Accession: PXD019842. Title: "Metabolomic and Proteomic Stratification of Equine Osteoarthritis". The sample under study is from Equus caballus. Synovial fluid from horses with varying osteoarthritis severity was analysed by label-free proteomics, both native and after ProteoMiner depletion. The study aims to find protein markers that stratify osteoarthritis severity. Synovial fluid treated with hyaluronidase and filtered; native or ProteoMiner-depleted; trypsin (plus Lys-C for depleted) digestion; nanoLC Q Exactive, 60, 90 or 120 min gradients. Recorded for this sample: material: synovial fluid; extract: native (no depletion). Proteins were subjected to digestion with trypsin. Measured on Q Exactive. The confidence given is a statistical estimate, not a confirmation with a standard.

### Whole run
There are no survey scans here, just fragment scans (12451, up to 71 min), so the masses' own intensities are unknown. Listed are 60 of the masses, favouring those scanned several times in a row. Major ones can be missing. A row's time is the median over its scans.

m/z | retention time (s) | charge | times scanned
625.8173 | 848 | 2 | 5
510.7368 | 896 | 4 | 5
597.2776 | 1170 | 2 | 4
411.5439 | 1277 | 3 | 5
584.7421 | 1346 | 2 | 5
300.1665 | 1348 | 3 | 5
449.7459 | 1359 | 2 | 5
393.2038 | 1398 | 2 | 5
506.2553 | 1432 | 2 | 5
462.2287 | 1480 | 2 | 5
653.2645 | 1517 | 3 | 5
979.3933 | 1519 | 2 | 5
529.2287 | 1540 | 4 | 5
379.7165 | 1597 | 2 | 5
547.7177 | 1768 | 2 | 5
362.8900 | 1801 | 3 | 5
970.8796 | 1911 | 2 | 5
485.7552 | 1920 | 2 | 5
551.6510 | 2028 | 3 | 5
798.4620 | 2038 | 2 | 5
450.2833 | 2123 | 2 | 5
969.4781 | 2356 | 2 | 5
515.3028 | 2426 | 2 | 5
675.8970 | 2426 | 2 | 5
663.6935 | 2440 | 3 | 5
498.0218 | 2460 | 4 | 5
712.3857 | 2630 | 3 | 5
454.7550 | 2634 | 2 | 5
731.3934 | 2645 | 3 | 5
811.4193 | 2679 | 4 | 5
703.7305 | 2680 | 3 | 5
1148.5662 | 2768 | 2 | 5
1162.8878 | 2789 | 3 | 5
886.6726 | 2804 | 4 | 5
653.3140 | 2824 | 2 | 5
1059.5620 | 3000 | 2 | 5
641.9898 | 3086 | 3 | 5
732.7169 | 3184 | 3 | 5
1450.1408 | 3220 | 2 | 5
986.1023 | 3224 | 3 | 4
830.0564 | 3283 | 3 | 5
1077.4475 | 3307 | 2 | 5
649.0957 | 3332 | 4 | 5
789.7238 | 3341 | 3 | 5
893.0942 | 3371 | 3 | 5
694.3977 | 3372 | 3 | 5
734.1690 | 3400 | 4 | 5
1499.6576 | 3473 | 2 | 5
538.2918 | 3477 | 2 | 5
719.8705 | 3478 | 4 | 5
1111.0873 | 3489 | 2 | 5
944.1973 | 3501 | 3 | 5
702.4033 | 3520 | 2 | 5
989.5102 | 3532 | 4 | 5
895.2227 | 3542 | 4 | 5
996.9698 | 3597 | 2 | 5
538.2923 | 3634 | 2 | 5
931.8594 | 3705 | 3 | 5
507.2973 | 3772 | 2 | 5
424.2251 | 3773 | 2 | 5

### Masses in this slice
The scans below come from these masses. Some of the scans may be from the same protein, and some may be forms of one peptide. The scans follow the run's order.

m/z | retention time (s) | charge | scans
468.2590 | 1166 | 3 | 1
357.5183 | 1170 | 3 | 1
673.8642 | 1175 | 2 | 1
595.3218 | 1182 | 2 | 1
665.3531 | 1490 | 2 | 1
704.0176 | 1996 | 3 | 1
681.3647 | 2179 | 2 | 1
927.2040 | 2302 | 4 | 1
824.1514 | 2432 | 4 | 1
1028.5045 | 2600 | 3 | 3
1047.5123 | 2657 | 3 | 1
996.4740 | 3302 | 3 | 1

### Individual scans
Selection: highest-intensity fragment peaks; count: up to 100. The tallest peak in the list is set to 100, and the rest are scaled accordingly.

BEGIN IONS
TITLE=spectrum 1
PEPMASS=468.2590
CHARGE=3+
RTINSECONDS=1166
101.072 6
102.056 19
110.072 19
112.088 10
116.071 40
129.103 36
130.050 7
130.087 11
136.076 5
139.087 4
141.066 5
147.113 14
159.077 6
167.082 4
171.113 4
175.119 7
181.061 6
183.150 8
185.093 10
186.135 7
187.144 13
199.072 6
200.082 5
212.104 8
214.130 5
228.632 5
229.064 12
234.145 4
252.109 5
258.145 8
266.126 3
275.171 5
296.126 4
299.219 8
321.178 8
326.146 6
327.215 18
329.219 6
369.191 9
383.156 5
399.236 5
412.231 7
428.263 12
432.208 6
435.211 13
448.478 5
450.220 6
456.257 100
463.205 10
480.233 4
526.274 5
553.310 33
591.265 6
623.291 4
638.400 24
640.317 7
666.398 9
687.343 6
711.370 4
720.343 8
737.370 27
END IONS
Top hit: (cam)-RIEPIPNNHQK [fairly confident]
Source protein: Immunoglobulin heavy constant mu (IGHM, A0A3Q2I9S7)
Matched peaks: 147.113 is y(1)+; 275.171 is y(2)+; 412.231 is y(3)+; 526.274 is y(4)+; 640.317 is y(5)+; 737.370 is y(6)+; 369.191 is y(6)++; 214.130 is b(1)+; 327.215 is b(2)+; 456.257 is b(3)+; 228.632 is b(3)++; 553.310 is b(4)+; 666.398 is b(5)+; 129.103 is y(1)-H2O+; 130.087 is y(1)-NH3+; 258.145 is y(2)-NH3+; 623.291 is y(5)-NH3+; 720.343 is y(6)-NH3+; 186.135 is a(1)+; 299.219 is a(2)+; 428.263 is a(3)+; 638.400 is a(5)+; 212.104 is PN internal; 252.109 is NH internal; 266.126 is HQ internal; 326.146 is PNN internal; 463.205 is PNNH internal; 591.265 is PNNHQ internal; 101.072 is imm(Q); 102.056 is imm(E); 110.072 is imm(H); 112.088 is imm(R-NH3)

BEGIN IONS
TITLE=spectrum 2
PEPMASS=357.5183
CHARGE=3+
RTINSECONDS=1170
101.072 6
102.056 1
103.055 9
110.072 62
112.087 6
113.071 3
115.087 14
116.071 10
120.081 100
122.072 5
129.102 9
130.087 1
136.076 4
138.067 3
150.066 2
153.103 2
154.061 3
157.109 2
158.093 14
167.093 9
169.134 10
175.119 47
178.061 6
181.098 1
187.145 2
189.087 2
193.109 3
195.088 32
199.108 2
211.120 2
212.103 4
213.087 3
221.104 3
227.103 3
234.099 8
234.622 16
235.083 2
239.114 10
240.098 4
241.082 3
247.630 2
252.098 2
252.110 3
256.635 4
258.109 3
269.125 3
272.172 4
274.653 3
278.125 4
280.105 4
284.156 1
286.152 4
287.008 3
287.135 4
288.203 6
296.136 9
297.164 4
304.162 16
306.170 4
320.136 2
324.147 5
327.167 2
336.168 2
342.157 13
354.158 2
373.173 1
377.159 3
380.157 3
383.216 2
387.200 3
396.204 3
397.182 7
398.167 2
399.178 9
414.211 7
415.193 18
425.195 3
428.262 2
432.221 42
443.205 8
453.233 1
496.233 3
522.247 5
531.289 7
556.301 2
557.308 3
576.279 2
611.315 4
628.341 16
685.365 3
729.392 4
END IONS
Top hit: FGHTPVQER [confident]
Source protein: Pantetheinase (VNN1, F6Z129)
Matched peaks: 175.119 is y(1)+; 304.162 is y(2)+; 432.221 is y(3)+; 531.289 is y(4)+; 628.341 is y(5)+; 729.392 is y(6)+; 342.157 is b(3)+; 443.205 is b(4)+; 157.109 is y(1)-H2O+; 158.093 is y(1)-NH3+; 286.152 is y(2)-H2O+; 287.135 is y(2)-NH3+; 414.211 is y(3)-H2O+; 415.193 is y(3)-NH3+; 611.315 is y(5)-NH3+; 453.233 is y(8)-H2O++; 324.147 is b(3)-H2O+; 425.195 is b(4)-H2O+; 522.247 is b(5)-H2O+; 167.093 is GH-CO internal; 181.098 is TP-H2O internal; 195.088 is GH internal; 199.108 is TP internal; 211.120 is HT-CO internal; 221.104 is HT-H2O internal; 239.114 is HT internal; 240.098 is QE-H2O internal; 258.109 is QE internal; 278.125 is GHT-H2O internal; 296.136 is GHT internal; 336.168 is HTP internal; 101.072 is imm(Q); 102.056 is imm(E); 110.072 is imm(H); 112.087 is imm(R-NH3); 120.081 is imm(F)

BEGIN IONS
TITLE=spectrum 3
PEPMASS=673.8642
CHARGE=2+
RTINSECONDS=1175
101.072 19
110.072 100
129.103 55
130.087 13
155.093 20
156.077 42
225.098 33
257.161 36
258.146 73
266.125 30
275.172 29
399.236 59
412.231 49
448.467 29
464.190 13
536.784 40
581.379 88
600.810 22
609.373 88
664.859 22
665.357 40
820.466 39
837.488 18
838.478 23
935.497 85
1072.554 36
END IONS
Top hit: RIEPIPDNHQK [tentative]; RIEPIPNN(deam)HQK [doubtful]
The fragments do not clearly separate these candidates.
Source protein: Immunoglobulin heavy constant mu (IGHM, A0A3Q2I9S7) (or a close relative), if the peptide is right
Matched peaks (top candidate): 275.172 is y(2)+; 412.231 is y(3)+; 399.236 is b(3)+; 609.373 is b(5)+; 935.497 is b(8)+; 1072.554 is b(9)+; 536.784 is b(9)++; 600.810 is b(10)++; 129.103 is y(1)-H2O+; 130.087 is y(1)-NH3+; 257.161 is y(2)-H2O+; 258.146 is y(2)-NH3+; 581.379 is a(5)+; 664.859 is prec-H2O++; 665.357 is prec-NH3++; 266.125 is HQ internal; 464.190 is PDNH internal; 101.072 is imm(Q); 110.072 is imm(H)

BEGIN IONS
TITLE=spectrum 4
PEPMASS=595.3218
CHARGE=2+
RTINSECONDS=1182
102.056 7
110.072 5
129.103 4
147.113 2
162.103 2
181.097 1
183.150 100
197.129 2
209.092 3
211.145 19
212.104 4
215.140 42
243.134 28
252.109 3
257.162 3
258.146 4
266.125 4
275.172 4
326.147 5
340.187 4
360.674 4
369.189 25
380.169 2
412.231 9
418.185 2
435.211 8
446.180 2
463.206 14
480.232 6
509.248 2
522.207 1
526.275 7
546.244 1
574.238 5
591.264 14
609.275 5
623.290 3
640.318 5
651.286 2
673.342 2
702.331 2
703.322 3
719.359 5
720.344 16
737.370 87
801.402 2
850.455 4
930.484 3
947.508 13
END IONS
Relative to scan 1, this peptide measures about 213.13 Da lighter. Recurring here: that scan's y(1)+, y(2)+, y(3)+, y(4)+, y(5)+, y(6)+ and y(6)++. Moved by the same mass: that scan's b(3)+ to 243.134 (b(2)+ here), b(4)+ to 340.187 (b(3)+ here).
Top hit: IEPIPNNHQK [confident]
Source protein: Immunoglobulin heavy constant mu (IGHM, A0A3Q2I9S7)
Matched peaks: 147.113 is y(1)+; 275.172 is y(2)+; 412.231 is y(3)+; 526.275 is y(4)+; 640.318 is y(5)+; 737.370 is y(6)+; 369.189 is y(6)++; 850.455 is y(7)+; 947.508 is y(8)+; 243.134 is b(2)+; 340.187 is b(3)+; 129.103 is y(1)-H2O+; 257.162 is y(2)-H2O+; 258.146 is y(2)-NH3+; 509.248 is y(4)-NH3+; 623.290 is y(5)-NH3+; 720.344 is y(6)-NH3+; 360.674 is y(6)-NH3++; 930.484 is y(8)-NH3+; 215.140 is a(2)+; 183.150 is PI-CO internal; 211.145 is PI internal; 212.104 is PN internal; 252.109 is NH internal; 266.125 is HQ internal; 326.147 is PNN internal; 380.169 is NHQ internal; 463.206 is PNNH internal; 591.264 is PNNHQ internal; 673.342 is PIPNNH internal; 102.056 is imm(E); 110.072 is imm(H)

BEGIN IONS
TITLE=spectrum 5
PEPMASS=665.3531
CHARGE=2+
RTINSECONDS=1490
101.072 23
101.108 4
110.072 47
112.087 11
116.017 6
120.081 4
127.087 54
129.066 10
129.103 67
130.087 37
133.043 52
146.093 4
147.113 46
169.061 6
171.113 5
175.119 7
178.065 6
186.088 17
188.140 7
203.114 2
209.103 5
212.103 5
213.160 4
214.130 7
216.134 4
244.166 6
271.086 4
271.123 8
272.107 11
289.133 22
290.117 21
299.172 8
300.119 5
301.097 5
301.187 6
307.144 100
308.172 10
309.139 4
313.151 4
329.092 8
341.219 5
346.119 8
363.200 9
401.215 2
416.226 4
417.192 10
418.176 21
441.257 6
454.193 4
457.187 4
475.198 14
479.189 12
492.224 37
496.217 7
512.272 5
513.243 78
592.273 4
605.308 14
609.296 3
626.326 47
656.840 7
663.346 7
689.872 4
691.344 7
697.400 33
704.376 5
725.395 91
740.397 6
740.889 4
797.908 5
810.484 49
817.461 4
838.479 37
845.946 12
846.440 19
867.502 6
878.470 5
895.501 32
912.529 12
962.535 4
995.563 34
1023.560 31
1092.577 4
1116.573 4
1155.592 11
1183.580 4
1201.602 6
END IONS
Top hit: (cam)-RPSDIVIGQC(cam)K [fairly confident]
Source protein: Histidine-rich glycoprotein (hrg, A0A915VF08)
Matched peaks: 147.113 is y(1)+; 307.144 is y(2)+; 492.224 is y(4)+; 605.308 is y(5)+; 704.376 is y(6)+; 817.461 is y(7)+; 1116.573 is y(10)+; 214.130 is b(1)+; 513.243 is b(4)+; 626.326 is b(5)+; 725.395 is b(6)+; 363.200 is b(6)++; 838.479 is b(7)+; 895.501 is b(8)+; 1023.560 is b(9)+; 1183.580 is b(10)+; 129.103 is y(1)-H2O+; 130.087 is y(1)-NH3+; 289.133 is y(2)-H2O+; 290.117 is y(2)-NH3+; 417.192 is y(3)-H2O+; 418.176 is y(3)-NH3+; 475.198 is y(4)-NH3+; 496.217 is b(4)-NH3+; 609.296 is b(5)-NH3+; 878.470 is b(8)-NH3+; 697.400 is a(6)+; 810.484 is a(7)+; 867.502 is a(8)+; 995.563 is a(9)+; 1155.592 is a(10)+; 656.840 is prec-NH3++; 171.113 is IG internal; 186.088 is GQ internal; 213.160 is IV internal; 299.172 is IGQ internal; 300.119 is PSD internal; 346.119 is GQC(cam) internal; 512.272 is PSDIV internal; 101.072 is imm(Q); 101.108 is imm(K); 112.087 is imm(R-NH3); 133.043 is imm(C(cam))

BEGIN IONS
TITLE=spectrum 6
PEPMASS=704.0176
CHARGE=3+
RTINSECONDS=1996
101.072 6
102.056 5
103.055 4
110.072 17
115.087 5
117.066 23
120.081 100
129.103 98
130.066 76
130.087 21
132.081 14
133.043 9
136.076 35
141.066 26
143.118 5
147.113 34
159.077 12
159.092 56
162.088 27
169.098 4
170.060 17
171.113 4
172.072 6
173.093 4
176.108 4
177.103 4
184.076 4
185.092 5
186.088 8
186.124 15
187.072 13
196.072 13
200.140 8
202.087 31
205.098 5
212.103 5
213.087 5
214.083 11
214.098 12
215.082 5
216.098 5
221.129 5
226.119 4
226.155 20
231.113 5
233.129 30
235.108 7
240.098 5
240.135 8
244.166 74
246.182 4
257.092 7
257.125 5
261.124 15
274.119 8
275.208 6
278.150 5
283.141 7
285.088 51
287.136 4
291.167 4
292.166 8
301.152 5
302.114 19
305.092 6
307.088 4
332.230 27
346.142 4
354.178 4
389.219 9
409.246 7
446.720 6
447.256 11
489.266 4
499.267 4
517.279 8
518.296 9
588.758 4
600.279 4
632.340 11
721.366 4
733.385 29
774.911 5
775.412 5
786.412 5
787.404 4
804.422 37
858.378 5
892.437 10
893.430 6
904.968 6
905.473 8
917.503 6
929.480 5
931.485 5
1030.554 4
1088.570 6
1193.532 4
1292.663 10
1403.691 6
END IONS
Top hit: WDPYKQGFGNIATNADGKK [confident]
Source protein: Fibrinogen beta chain (FGB, F6PH38)
Matched peaks: 147.113 is y(1)+; 275.208 is y(2)+; 332.230 is y(3)+; 447.256 is y(4)+; 518.296 is y(5)+; 632.340 is y(6)+; 733.385 is y(7)+; 804.422 is y(8)+; 917.503 is y(9)+; 1088.570 is y(11)+; 1292.663 is y(13)+; 774.911 is y(15)++; 904.968 is y(17)++; 302.114 is b(2)+; 1193.532 is b(10)+; 129.103 is y(1)-H2O+; 130.087 is y(1)-NH3+; 786.412 is y(8)-H2O+; 787.404 is y(8)-NH3+; 1403.691 is y(14)-NH3+; 858.378 is b(7)-NH3+; 588.758 is b(10)-NH3++; 274.119 is a(2)+; 287.136 is ATN internal; 301.152 is DGK internal; 389.219 is PYK internal; 517.279 is PYKQ internal; 721.366 is PYKQGF internal; 101.072 is imm(Q); 120.081 is imm(F); 136.076 is imm(Y); 159.092 is imm(W); 775.412 is y(15)++ M+1; 905.473 is y(17)++ M+1

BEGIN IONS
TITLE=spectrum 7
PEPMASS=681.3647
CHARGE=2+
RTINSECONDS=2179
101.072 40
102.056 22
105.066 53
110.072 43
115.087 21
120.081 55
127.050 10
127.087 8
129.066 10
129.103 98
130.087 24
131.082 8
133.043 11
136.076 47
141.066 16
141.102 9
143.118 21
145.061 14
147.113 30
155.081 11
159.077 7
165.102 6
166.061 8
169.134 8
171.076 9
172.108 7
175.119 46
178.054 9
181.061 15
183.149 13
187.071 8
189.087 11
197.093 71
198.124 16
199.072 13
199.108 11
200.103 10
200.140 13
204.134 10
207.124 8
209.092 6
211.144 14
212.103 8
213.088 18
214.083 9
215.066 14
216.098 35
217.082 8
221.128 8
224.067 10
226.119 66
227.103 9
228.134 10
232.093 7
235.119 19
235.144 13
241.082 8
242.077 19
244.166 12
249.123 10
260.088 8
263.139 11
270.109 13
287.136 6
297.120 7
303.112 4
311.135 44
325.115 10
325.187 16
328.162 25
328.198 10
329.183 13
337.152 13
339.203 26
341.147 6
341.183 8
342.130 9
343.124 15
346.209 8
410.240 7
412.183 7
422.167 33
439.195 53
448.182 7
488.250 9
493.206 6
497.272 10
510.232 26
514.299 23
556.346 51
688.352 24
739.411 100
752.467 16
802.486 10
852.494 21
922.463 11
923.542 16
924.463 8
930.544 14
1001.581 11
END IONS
Top hit: VN(-nh3)NQALPQPIER [tentative]; VNNQ(-nh3)ALPQPIER [doubtful]
Localization is not certain.
Source protein: Immunoglobulin heavy constant mu (IGHM, A0A3Q2I9S7), if the peptide is right
Matched peaks (top candidate): 175.119 is y(1)+; 514.299 is y(4)+; 739.411 is y(6)+; 852.494 is y(7)+; 197.093 is b(2)+; 311.135 is b(3)+; 439.195 is b(4)+; 510.232 is b(5)+; 287.136 is y(2)-NH3+; 497.272 is y(4)-NH3+; 422.167 is b(4)-NH3+; 493.206 is b(5)-NH3+; 339.203 is LPQ internal; 410.240 is QALP internal; 101.072 is imm(Q); 102.056 is imm(E)

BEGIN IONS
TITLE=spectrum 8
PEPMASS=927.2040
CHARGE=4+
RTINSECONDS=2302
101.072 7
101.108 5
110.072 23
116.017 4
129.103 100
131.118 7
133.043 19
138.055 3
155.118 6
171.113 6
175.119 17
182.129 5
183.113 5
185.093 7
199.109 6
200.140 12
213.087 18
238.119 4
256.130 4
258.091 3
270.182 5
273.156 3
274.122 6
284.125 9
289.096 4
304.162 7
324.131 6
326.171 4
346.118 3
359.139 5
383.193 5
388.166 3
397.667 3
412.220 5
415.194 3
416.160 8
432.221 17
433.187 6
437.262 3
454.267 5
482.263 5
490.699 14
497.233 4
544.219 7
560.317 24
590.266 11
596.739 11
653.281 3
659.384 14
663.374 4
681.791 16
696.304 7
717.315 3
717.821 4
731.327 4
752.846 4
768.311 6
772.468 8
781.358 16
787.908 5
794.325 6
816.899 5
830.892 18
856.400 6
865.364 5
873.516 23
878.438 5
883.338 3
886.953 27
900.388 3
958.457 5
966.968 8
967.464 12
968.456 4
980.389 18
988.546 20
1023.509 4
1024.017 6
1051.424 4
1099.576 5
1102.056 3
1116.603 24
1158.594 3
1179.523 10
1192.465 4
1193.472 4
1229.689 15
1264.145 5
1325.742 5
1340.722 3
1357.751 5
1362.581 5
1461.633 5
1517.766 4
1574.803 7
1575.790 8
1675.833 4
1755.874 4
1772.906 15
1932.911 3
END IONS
Top hit: KAPDAGGC(cam)VHADPDLGVLC(cam)PTGC(cam)QLQDTLVKQER [confident]
Source protein: Fibrinogen beta chain (FGB, F6PH38)
Matched peaks: 175.119 is y(1)+; 304.162 is y(2)+; 432.221 is y(3)+; 560.317 is y(4)+; 659.384 is y(5)+; 772.468 is y(6)+; 873.516 is y(7)+; 437.262 is y(7)++; 988.546 is y(8)+; 1116.603 is y(9)+; 1229.689 is y(10)+; 1357.751 is y(11)+; 1517.766 is y(12)+; 1574.803 is y(13)+; 787.908 is y(13)++; 1675.833 is y(14)+; 1772.906 is y(15)+; 886.953 is y(15)++; 966.968 is y(16)++; 1023.509 is y(17)++; 1264.145 is y(22)++; 200.140 is b(2)+; 412.220 is b(4)+; 856.400 is b(9)+; 497.233 is b(10)++; 1179.523 is b(12)+; 590.266 is b(12)++; 696.304 is b(14)++; 752.846 is b(15)++; 781.358 is b(16)++; 830.892 is b(17)++; 415.194 is y(3)-NH3+; 1099.576 is y(9)-NH3+; 1340.722 is y(11)-NH3+; 182.129 is b(2)-H2O+; 183.113 is b(2)-NH3+; 101.108 is a(1)+; 171.113 is LG internal; 185.093 is PD-CO internal; 199.109 is PT internal; 213.087 is PD internal; 238.119 is PTG-H2O internal; 256.130 is PTG internal; 258.091 is C(cam)P internal; 270.182 is LGV internal; 274.122 is LC(cam) internal; 284.125 is APD internal; 289.096 is C(cam)Q internal; 324.131 is HAD internal; 326.171 is PDL internal; 346.118 is GC(cam)Q internal; 359.139 is C(cam)PT internal; 383.193 is PDLG internal; 416.160 is C(cam)PTG internal; 482.263 is PDLGV internal; 544.219 is PTGC(cam)Q internal; 101.072 is imm(Q); 110.072 is imm(H); 133.043 is imm(C(cam)); 967.464 is y(16)++ M+1; 1024.017 is y(17)++ M+1

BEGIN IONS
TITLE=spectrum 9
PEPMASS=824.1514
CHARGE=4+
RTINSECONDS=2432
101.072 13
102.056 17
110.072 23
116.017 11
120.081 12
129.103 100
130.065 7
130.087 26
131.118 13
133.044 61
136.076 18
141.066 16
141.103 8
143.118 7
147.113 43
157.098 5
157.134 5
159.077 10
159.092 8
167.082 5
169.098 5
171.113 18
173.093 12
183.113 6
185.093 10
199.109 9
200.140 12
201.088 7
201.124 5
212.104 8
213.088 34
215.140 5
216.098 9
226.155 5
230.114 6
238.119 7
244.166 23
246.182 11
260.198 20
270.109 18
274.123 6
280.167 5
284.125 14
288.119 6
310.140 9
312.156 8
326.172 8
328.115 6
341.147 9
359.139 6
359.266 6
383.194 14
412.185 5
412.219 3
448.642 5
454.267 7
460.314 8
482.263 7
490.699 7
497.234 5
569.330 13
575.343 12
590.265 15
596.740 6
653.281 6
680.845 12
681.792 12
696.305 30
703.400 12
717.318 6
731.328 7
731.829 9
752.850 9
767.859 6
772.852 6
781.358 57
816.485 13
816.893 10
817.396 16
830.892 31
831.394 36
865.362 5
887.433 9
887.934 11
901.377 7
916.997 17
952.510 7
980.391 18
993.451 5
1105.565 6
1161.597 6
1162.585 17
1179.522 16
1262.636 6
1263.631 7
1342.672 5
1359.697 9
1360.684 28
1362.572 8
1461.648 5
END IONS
Compared with scan 8, this peptide measures about 412.21 Da lighter. Shared peaks include that scan's b(4)+, b(10)++, b(12)+, b(12)++, b(14)++, b(15)++, b(16)++ and b(17)++. Moved by the same mass, divided by the ion's charge: that scan's y(12)+ to 1105.565 (y(9)+ here), y(13)+ to 1162.585 (y(10)+ here), y(14)+ to 1263.631 (y(11)+ here), y(15)+ to 1360.684 (y(12)+ here), y(15)++ to 680.845 (y(12)++ here).
Top hit: KAPDAGGC(cam)VHADPDLGVLC(cam)PTGC(cam)Q(deam)LQDTLVK [confident]
Source protein: Fibrinogen beta chain (FGB, F6PH38)
Matched peaks: 147.113 is y(1)+; 246.182 is y(2)+; 359.266 is y(3)+; 460.314 is y(4)+; 575.343 is y(5)+; 703.400 is y(6)+; 816.485 is y(7)+; 1105.565 is y(9)+; 1162.585 is y(10)+; 1263.631 is y(11)+; 1360.684 is y(12)+; 680.845 is y(12)++; 817.396 is y(14)++; 200.140 is b(2)+; 412.219 is b(4)+; 993.451 is b(10)+; 497.234 is b(10)++; 1179.522 is b(12)+; 590.265 is b(12)++; 696.305 is b(14)++; 752.850 is b(15)++; 781.358 is b(16)++; 830.892 is b(17)++; 887.433 is b(18)++; 129.103 is y(1)-H2O+; 130.087 is y(1)-NH3+; 1342.672 is y(12)-H2O+; 183.113 is b(2)-NH3+; 280.167 is b(3)-NH3+; 772.852 is b(16)-NH3++; 284.125 is APD internal; 326.172 is PDL internal; 328.115 is DPD internal; 341.147 is PDAG internal; 359.139 is C(cam)PT internal; 383.194 is PDLG internal; 482.263 is PDLGV internal; 101.072 is imm(Q); 110.072 is imm(H); 133.044 is imm(C(cam)); 831.394 is b(17)++ M+1; 887.934 is b(18)++ M+1

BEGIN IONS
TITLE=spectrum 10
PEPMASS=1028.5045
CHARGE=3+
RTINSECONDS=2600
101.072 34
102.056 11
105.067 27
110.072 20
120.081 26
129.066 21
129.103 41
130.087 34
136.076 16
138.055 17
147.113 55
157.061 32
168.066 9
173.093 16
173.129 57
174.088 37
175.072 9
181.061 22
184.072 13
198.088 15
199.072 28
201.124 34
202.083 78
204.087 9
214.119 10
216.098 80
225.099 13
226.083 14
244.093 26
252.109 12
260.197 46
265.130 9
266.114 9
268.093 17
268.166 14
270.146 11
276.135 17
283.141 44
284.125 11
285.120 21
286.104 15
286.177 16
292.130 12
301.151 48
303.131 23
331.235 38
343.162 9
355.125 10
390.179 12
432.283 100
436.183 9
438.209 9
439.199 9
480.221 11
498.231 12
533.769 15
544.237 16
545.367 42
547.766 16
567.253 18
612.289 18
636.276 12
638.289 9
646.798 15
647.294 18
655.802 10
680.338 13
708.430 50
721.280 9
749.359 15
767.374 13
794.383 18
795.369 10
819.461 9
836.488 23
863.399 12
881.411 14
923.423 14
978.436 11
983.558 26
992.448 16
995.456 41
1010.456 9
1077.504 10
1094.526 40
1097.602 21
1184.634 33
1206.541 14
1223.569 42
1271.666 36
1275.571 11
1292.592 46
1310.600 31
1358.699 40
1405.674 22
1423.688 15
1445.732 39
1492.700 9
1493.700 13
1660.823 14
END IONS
Top hit: NSVNELSHNVESISQSSSSNFQYITALK [confident]
Source protein: Fibrinogen beta chain (FGB, F6PH38)
Matched peaks: 147.113 is y(1)+; 260.197 is y(2)+; 331.235 is y(3)+; 432.283 is y(4)+; 545.367 is y(5)+; 708.430 is y(6)+; 836.488 is y(7)+; 983.558 is y(8)+; 1097.602 is y(9)+; 1184.634 is y(10)+; 1271.666 is y(11)+; 1358.699 is y(12)+; 1445.732 is y(13)+; 1660.823 is y(15)+; 202.083 is b(2)+; 301.151 is b(3)+; 544.237 is b(5)+; 881.411 is b(8)+; 995.456 is b(9)+; 498.231 is b(9)++; 1094.526 is b(10)+; 547.766 is b(10)++; 1223.569 is b(11)+; 612.289 is b(11)++; 1310.600 is b(12)+; 655.802 is b(12)++; 1423.688 is b(13)+; 863.399 is b(16)++; 129.103 is y(1)-H2O+; 130.087 is y(1)-NH3+; 819.461 is y(7)-NH3+; 184.072 is b(2)-H2O+; 283.141 is b(3)-H2O+; 284.125 is b(3)-NH3+; 978.436 is b(9)-NH3+; 1077.504 is b(10)-NH3+; 1206.541 is b(11)-NH3+; 1292.592 is b(12)-H2O+; 646.798 is b(12)-H2O++; 647.294 is b(12)-NH3++; 1405.674 is b(13)-H2O+; 1492.700 is b(14)-H2O+; 1493.700 is b(14)-NH3+; 174.088 is a(2)+; 157.061 is SS-H2O internal; 173.093 is TA internal; 173.129 is LS-CO internal; 175.072 is SS internal; 198.088 is SQ-H2O internal; 201.124 is LS internal; 214.119 is VN internal; 216.098 is SQ internal; 225.099 is SH internal; 226.083 is NE-H2O internal; 244.093 is NE internal; 252.109 is HN internal; 268.166 is ITA-H2O internal; 276.135 is FQ internal; 285.120 is SQS-H2O internal; 286.177 is ITA internal; 292.130 is QY internal; 303.131 is SQS internal; 343.162 is VNE internal; 390.179 is NFQ internal; 436.183 is SSNF internal; 438.209 is SHNV internal; 439.199 is FQY internal; 480.221 is HNVE internal; 101.072 is imm(Q); 102.056 is imm(E); 110.072 is imm(H); 120.081 is imm(F); 136.076 is imm(Y)

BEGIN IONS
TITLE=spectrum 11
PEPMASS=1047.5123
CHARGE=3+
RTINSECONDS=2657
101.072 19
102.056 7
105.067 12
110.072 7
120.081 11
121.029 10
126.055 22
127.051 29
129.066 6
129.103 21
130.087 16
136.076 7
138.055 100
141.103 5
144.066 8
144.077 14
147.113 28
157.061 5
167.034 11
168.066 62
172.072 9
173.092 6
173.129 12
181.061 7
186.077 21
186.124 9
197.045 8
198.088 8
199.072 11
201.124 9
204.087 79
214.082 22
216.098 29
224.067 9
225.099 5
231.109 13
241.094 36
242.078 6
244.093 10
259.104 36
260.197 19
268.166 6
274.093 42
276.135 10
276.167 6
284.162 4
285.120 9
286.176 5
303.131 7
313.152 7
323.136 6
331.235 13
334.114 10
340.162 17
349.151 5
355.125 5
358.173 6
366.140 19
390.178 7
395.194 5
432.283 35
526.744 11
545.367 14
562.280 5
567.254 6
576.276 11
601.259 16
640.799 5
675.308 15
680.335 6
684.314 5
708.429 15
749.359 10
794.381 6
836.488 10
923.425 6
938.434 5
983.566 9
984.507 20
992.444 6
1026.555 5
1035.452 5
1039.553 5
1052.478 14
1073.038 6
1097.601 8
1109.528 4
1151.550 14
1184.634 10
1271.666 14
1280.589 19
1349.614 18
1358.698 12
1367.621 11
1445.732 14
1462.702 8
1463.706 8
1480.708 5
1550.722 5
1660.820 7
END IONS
Against scan 10, the neutral mass is about 57.02 Da heavier. The peaks in common include scan 10's y(7)+, y(8)+, y(9)+, y(10)+, y(11)+, y(12)+, y(13)+ and y(15)+. Shifted by that mass: that scan's b(2)+ to 259.104, b(3)+ to 358.173, b(5)+ to 601.259, b(8)+ to 938.434, b(9)+ to 1052.478.
Top hit: (cam)-NSVNELSHNVESISQSSSSNFQYITALK [fairly confident]
Source protein: Fibrinogen beta chain (FGB, F6PH38)
Matched peaks: 147.113 is y(1)+; 260.197 is y(2)+; 331.235 is y(3)+; 432.283 is y(4)+; 545.367 is y(5)+; 708.429 is y(6)+; 836.488 is y(7)+; 983.566 is y(8)+; 1097.601 is y(9)+; 1184.634 is y(10)+; 1271.666 is y(11)+; 1358.698 is y(12)+; 1445.732 is y(13)+; 1660.820 is y(15)+; 172.072 is b(1)+; 259.104 is b(2)+; 358.173 is b(3)+; 601.259 is b(5)+; 938.434 is b(8)+; 1052.478 is b(9)+; 526.744 is b(9)++; 1151.550 is b(10)+; 576.276 is b(10)++; 1280.589 is b(11)+; 640.799 is b(11)++; 1367.621 is b(12)+; 684.314 is b(12)++; 1480.708 is b(13)+; 129.103 is y(1)-H2O+; 130.087 is y(1)-NH3+; 241.094 is b(2)-H2O+; 242.078 is b(2)-NH3+; 340.162 is b(3)-H2O+; 1035.452 is b(9)-NH3+; 1349.614 is b(12)-H2O+; 675.308 is b(12)-H2O++; 1462.702 is b(13)-H2O+; 1550.722 is b(14)-NH3+; 144.077 is a(1)+; 231.109 is a(2)+; 173.092 is TA internal; 173.129 is LS-CO internal; 198.088 is SQ-H2O internal; 201.124 is LS internal; 216.098 is SQ internal; 225.099 is SH internal; 244.093 is NE internal; 268.166 is ITA-H2O internal; 276.135 is FQ internal; 285.120 is SQS-H2O internal; 286.176 is ITA internal; 303.131 is SQS internal; 349.151 is SNF internal; 390.178 is NFQ internal; 101.072 is imm(Q); 102.056 is imm(E); 110.072 is imm(H); 120.081 is imm(F); 136.076 is imm(Y); 1463.706 is b(13)-H2O+ M+1

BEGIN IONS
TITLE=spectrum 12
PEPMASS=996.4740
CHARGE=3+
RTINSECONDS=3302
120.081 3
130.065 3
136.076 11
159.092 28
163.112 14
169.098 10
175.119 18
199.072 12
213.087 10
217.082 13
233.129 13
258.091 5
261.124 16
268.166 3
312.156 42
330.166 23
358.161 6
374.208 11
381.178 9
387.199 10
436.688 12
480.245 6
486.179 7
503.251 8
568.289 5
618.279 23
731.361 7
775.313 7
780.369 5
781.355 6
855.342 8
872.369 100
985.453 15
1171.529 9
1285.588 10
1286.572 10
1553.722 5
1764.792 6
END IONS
Top hit: DTLYPYLEDIPDPAVNWIPC(cam)NNPDR [fairly confident]
Source protein: Pantetheinase (VNN1, F6Z129)
Matched peaks: 175.119 is y(1)+; 387.199 is y(3)+; 775.313 is y(6)+; 872.369 is y(7)+; 436.688 is y(7)++; 985.453 is y(8)+; 1171.529 is y(9)+; 217.082 is b(2)+; 330.166 is b(3)+; 855.342 is y(7)-NH3+; 199.072 is b(2)-H2O+; 312.156 is b(3)-H2O+; 169.098 is PA internal; 213.087 is PD internal; 233.129 is YP-CO internal; 258.091 is PC(cam) internal; 261.124 is YP internal; 268.166 is PAV internal; 358.161 is LED internal; 374.208 is LYP internal; 381.178 is PDPA internal; 480.245 is PDPAV internal; 486.179 is PC(cam)NN internal; 503.251 is PYLE internal; 568.289 is PAVNW internal; 618.279 is PYLED internal; 731.361 is PYLEDI internal; 136.076 is imm(Y); 159.092 is imm(W)

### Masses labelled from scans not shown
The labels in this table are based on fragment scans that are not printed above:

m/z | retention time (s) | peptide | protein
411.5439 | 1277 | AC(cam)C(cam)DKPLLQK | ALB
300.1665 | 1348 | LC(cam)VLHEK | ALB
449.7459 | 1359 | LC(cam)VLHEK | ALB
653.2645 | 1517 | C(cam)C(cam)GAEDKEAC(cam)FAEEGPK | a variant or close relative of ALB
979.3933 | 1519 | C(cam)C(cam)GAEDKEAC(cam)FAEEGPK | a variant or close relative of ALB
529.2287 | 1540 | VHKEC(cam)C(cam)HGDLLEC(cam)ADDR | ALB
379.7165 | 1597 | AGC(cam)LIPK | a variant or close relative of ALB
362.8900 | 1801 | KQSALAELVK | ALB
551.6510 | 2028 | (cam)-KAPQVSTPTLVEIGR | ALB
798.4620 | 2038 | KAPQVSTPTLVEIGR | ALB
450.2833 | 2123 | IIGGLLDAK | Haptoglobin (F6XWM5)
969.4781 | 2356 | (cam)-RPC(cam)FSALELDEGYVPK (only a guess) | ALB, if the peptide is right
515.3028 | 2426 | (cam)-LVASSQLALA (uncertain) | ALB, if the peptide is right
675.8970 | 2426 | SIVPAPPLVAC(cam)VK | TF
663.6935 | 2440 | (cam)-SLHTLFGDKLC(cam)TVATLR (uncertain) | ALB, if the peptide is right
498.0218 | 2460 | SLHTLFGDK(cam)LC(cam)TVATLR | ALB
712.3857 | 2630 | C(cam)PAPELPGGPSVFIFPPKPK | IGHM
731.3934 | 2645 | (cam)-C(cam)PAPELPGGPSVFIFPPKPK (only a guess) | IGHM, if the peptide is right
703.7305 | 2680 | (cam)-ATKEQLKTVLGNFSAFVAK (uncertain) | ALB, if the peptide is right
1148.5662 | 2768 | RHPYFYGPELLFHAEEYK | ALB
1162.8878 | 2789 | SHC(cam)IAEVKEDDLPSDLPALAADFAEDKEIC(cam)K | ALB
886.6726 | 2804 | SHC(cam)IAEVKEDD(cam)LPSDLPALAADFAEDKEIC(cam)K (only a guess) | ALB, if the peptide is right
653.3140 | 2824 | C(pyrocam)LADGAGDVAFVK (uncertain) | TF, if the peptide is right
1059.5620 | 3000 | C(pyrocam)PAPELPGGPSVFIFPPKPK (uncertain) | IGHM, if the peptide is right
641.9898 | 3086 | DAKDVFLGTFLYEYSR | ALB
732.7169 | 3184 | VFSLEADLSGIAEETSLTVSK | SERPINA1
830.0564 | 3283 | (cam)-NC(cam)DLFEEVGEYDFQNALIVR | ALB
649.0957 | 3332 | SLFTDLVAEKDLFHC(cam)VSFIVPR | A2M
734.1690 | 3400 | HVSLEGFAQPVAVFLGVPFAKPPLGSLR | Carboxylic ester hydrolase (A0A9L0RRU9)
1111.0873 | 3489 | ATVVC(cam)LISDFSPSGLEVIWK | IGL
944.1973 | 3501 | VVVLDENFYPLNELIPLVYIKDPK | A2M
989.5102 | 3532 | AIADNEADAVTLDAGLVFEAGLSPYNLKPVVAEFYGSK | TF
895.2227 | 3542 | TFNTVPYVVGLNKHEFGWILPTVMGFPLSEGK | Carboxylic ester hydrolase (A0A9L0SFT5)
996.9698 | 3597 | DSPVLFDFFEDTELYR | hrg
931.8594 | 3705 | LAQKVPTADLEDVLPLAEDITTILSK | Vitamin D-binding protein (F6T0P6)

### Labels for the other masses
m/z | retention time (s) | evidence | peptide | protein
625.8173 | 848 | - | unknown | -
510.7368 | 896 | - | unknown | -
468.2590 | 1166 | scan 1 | (cam)-RIEPIPNNHQK | IGHM
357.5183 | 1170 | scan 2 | FGHTPVQER | VNN1
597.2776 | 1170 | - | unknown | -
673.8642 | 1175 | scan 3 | RIEPIPDNHQK (only a guess) | IGHM (or a close relative), if the peptide is right
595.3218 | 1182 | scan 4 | IEPIPNNHQK | IGHM
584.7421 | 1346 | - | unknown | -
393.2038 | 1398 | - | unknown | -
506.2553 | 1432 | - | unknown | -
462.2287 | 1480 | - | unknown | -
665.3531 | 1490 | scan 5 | (cam)-RPSDIVIGQC(cam)K | hrg
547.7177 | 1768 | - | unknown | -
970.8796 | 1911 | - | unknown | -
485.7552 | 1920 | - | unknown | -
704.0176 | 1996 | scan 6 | WDPYKQGFGNIATNADGKK | FGB
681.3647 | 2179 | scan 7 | VN(-nh3)NQALPQPIER (uncertain) | IGHM, if the peptide is right
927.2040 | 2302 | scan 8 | KAPDAGGC(cam)VHADPDLGVLC(cam)PTGC(cam)QLQDTLVKQER | FGB
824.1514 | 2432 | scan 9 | KAPDAGGC(cam)VHADPDLGVLC(cam)PTGC(cam)Q(deam)LQDTLVK | FGB
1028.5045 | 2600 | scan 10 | NSVNELSHNVESISQSSSSNFQYITALK | FGB
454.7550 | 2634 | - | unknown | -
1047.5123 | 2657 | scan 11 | (cam)-NSVNELSHNVESISQSSSSNFQYITALK | FGB
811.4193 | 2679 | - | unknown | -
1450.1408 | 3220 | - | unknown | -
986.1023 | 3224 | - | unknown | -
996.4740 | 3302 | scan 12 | DTLYPYLEDIPDPAVNWIPC(cam)NNPDR | VNN1
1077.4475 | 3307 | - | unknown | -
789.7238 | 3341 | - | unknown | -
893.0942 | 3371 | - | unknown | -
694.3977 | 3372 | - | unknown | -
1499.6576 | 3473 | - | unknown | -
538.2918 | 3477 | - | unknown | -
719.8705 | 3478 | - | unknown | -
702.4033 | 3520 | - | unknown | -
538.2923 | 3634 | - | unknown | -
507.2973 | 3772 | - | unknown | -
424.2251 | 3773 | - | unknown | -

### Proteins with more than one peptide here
- Scans 1 and 4: 2 peptides of Immunoglobulin heavy constant mu (IGHM, A0A3Q2I9S7). These scans cover residues 125-135 of its 453 residues. Scans 3 and 7 may belong here too.
- Scans 2 and 12: 2 peptides of Pantetheinase (VNN1, F6Z129). These scans cover residues 91-124 of its 516 residues.
- Scans 6, 8, 9, 10 and 11: 4 peptides of Fibrinogen beta chain (FGB, F6PH38). These scans cover residues 92-125, 129-156 and 300-318 of its 495 residues.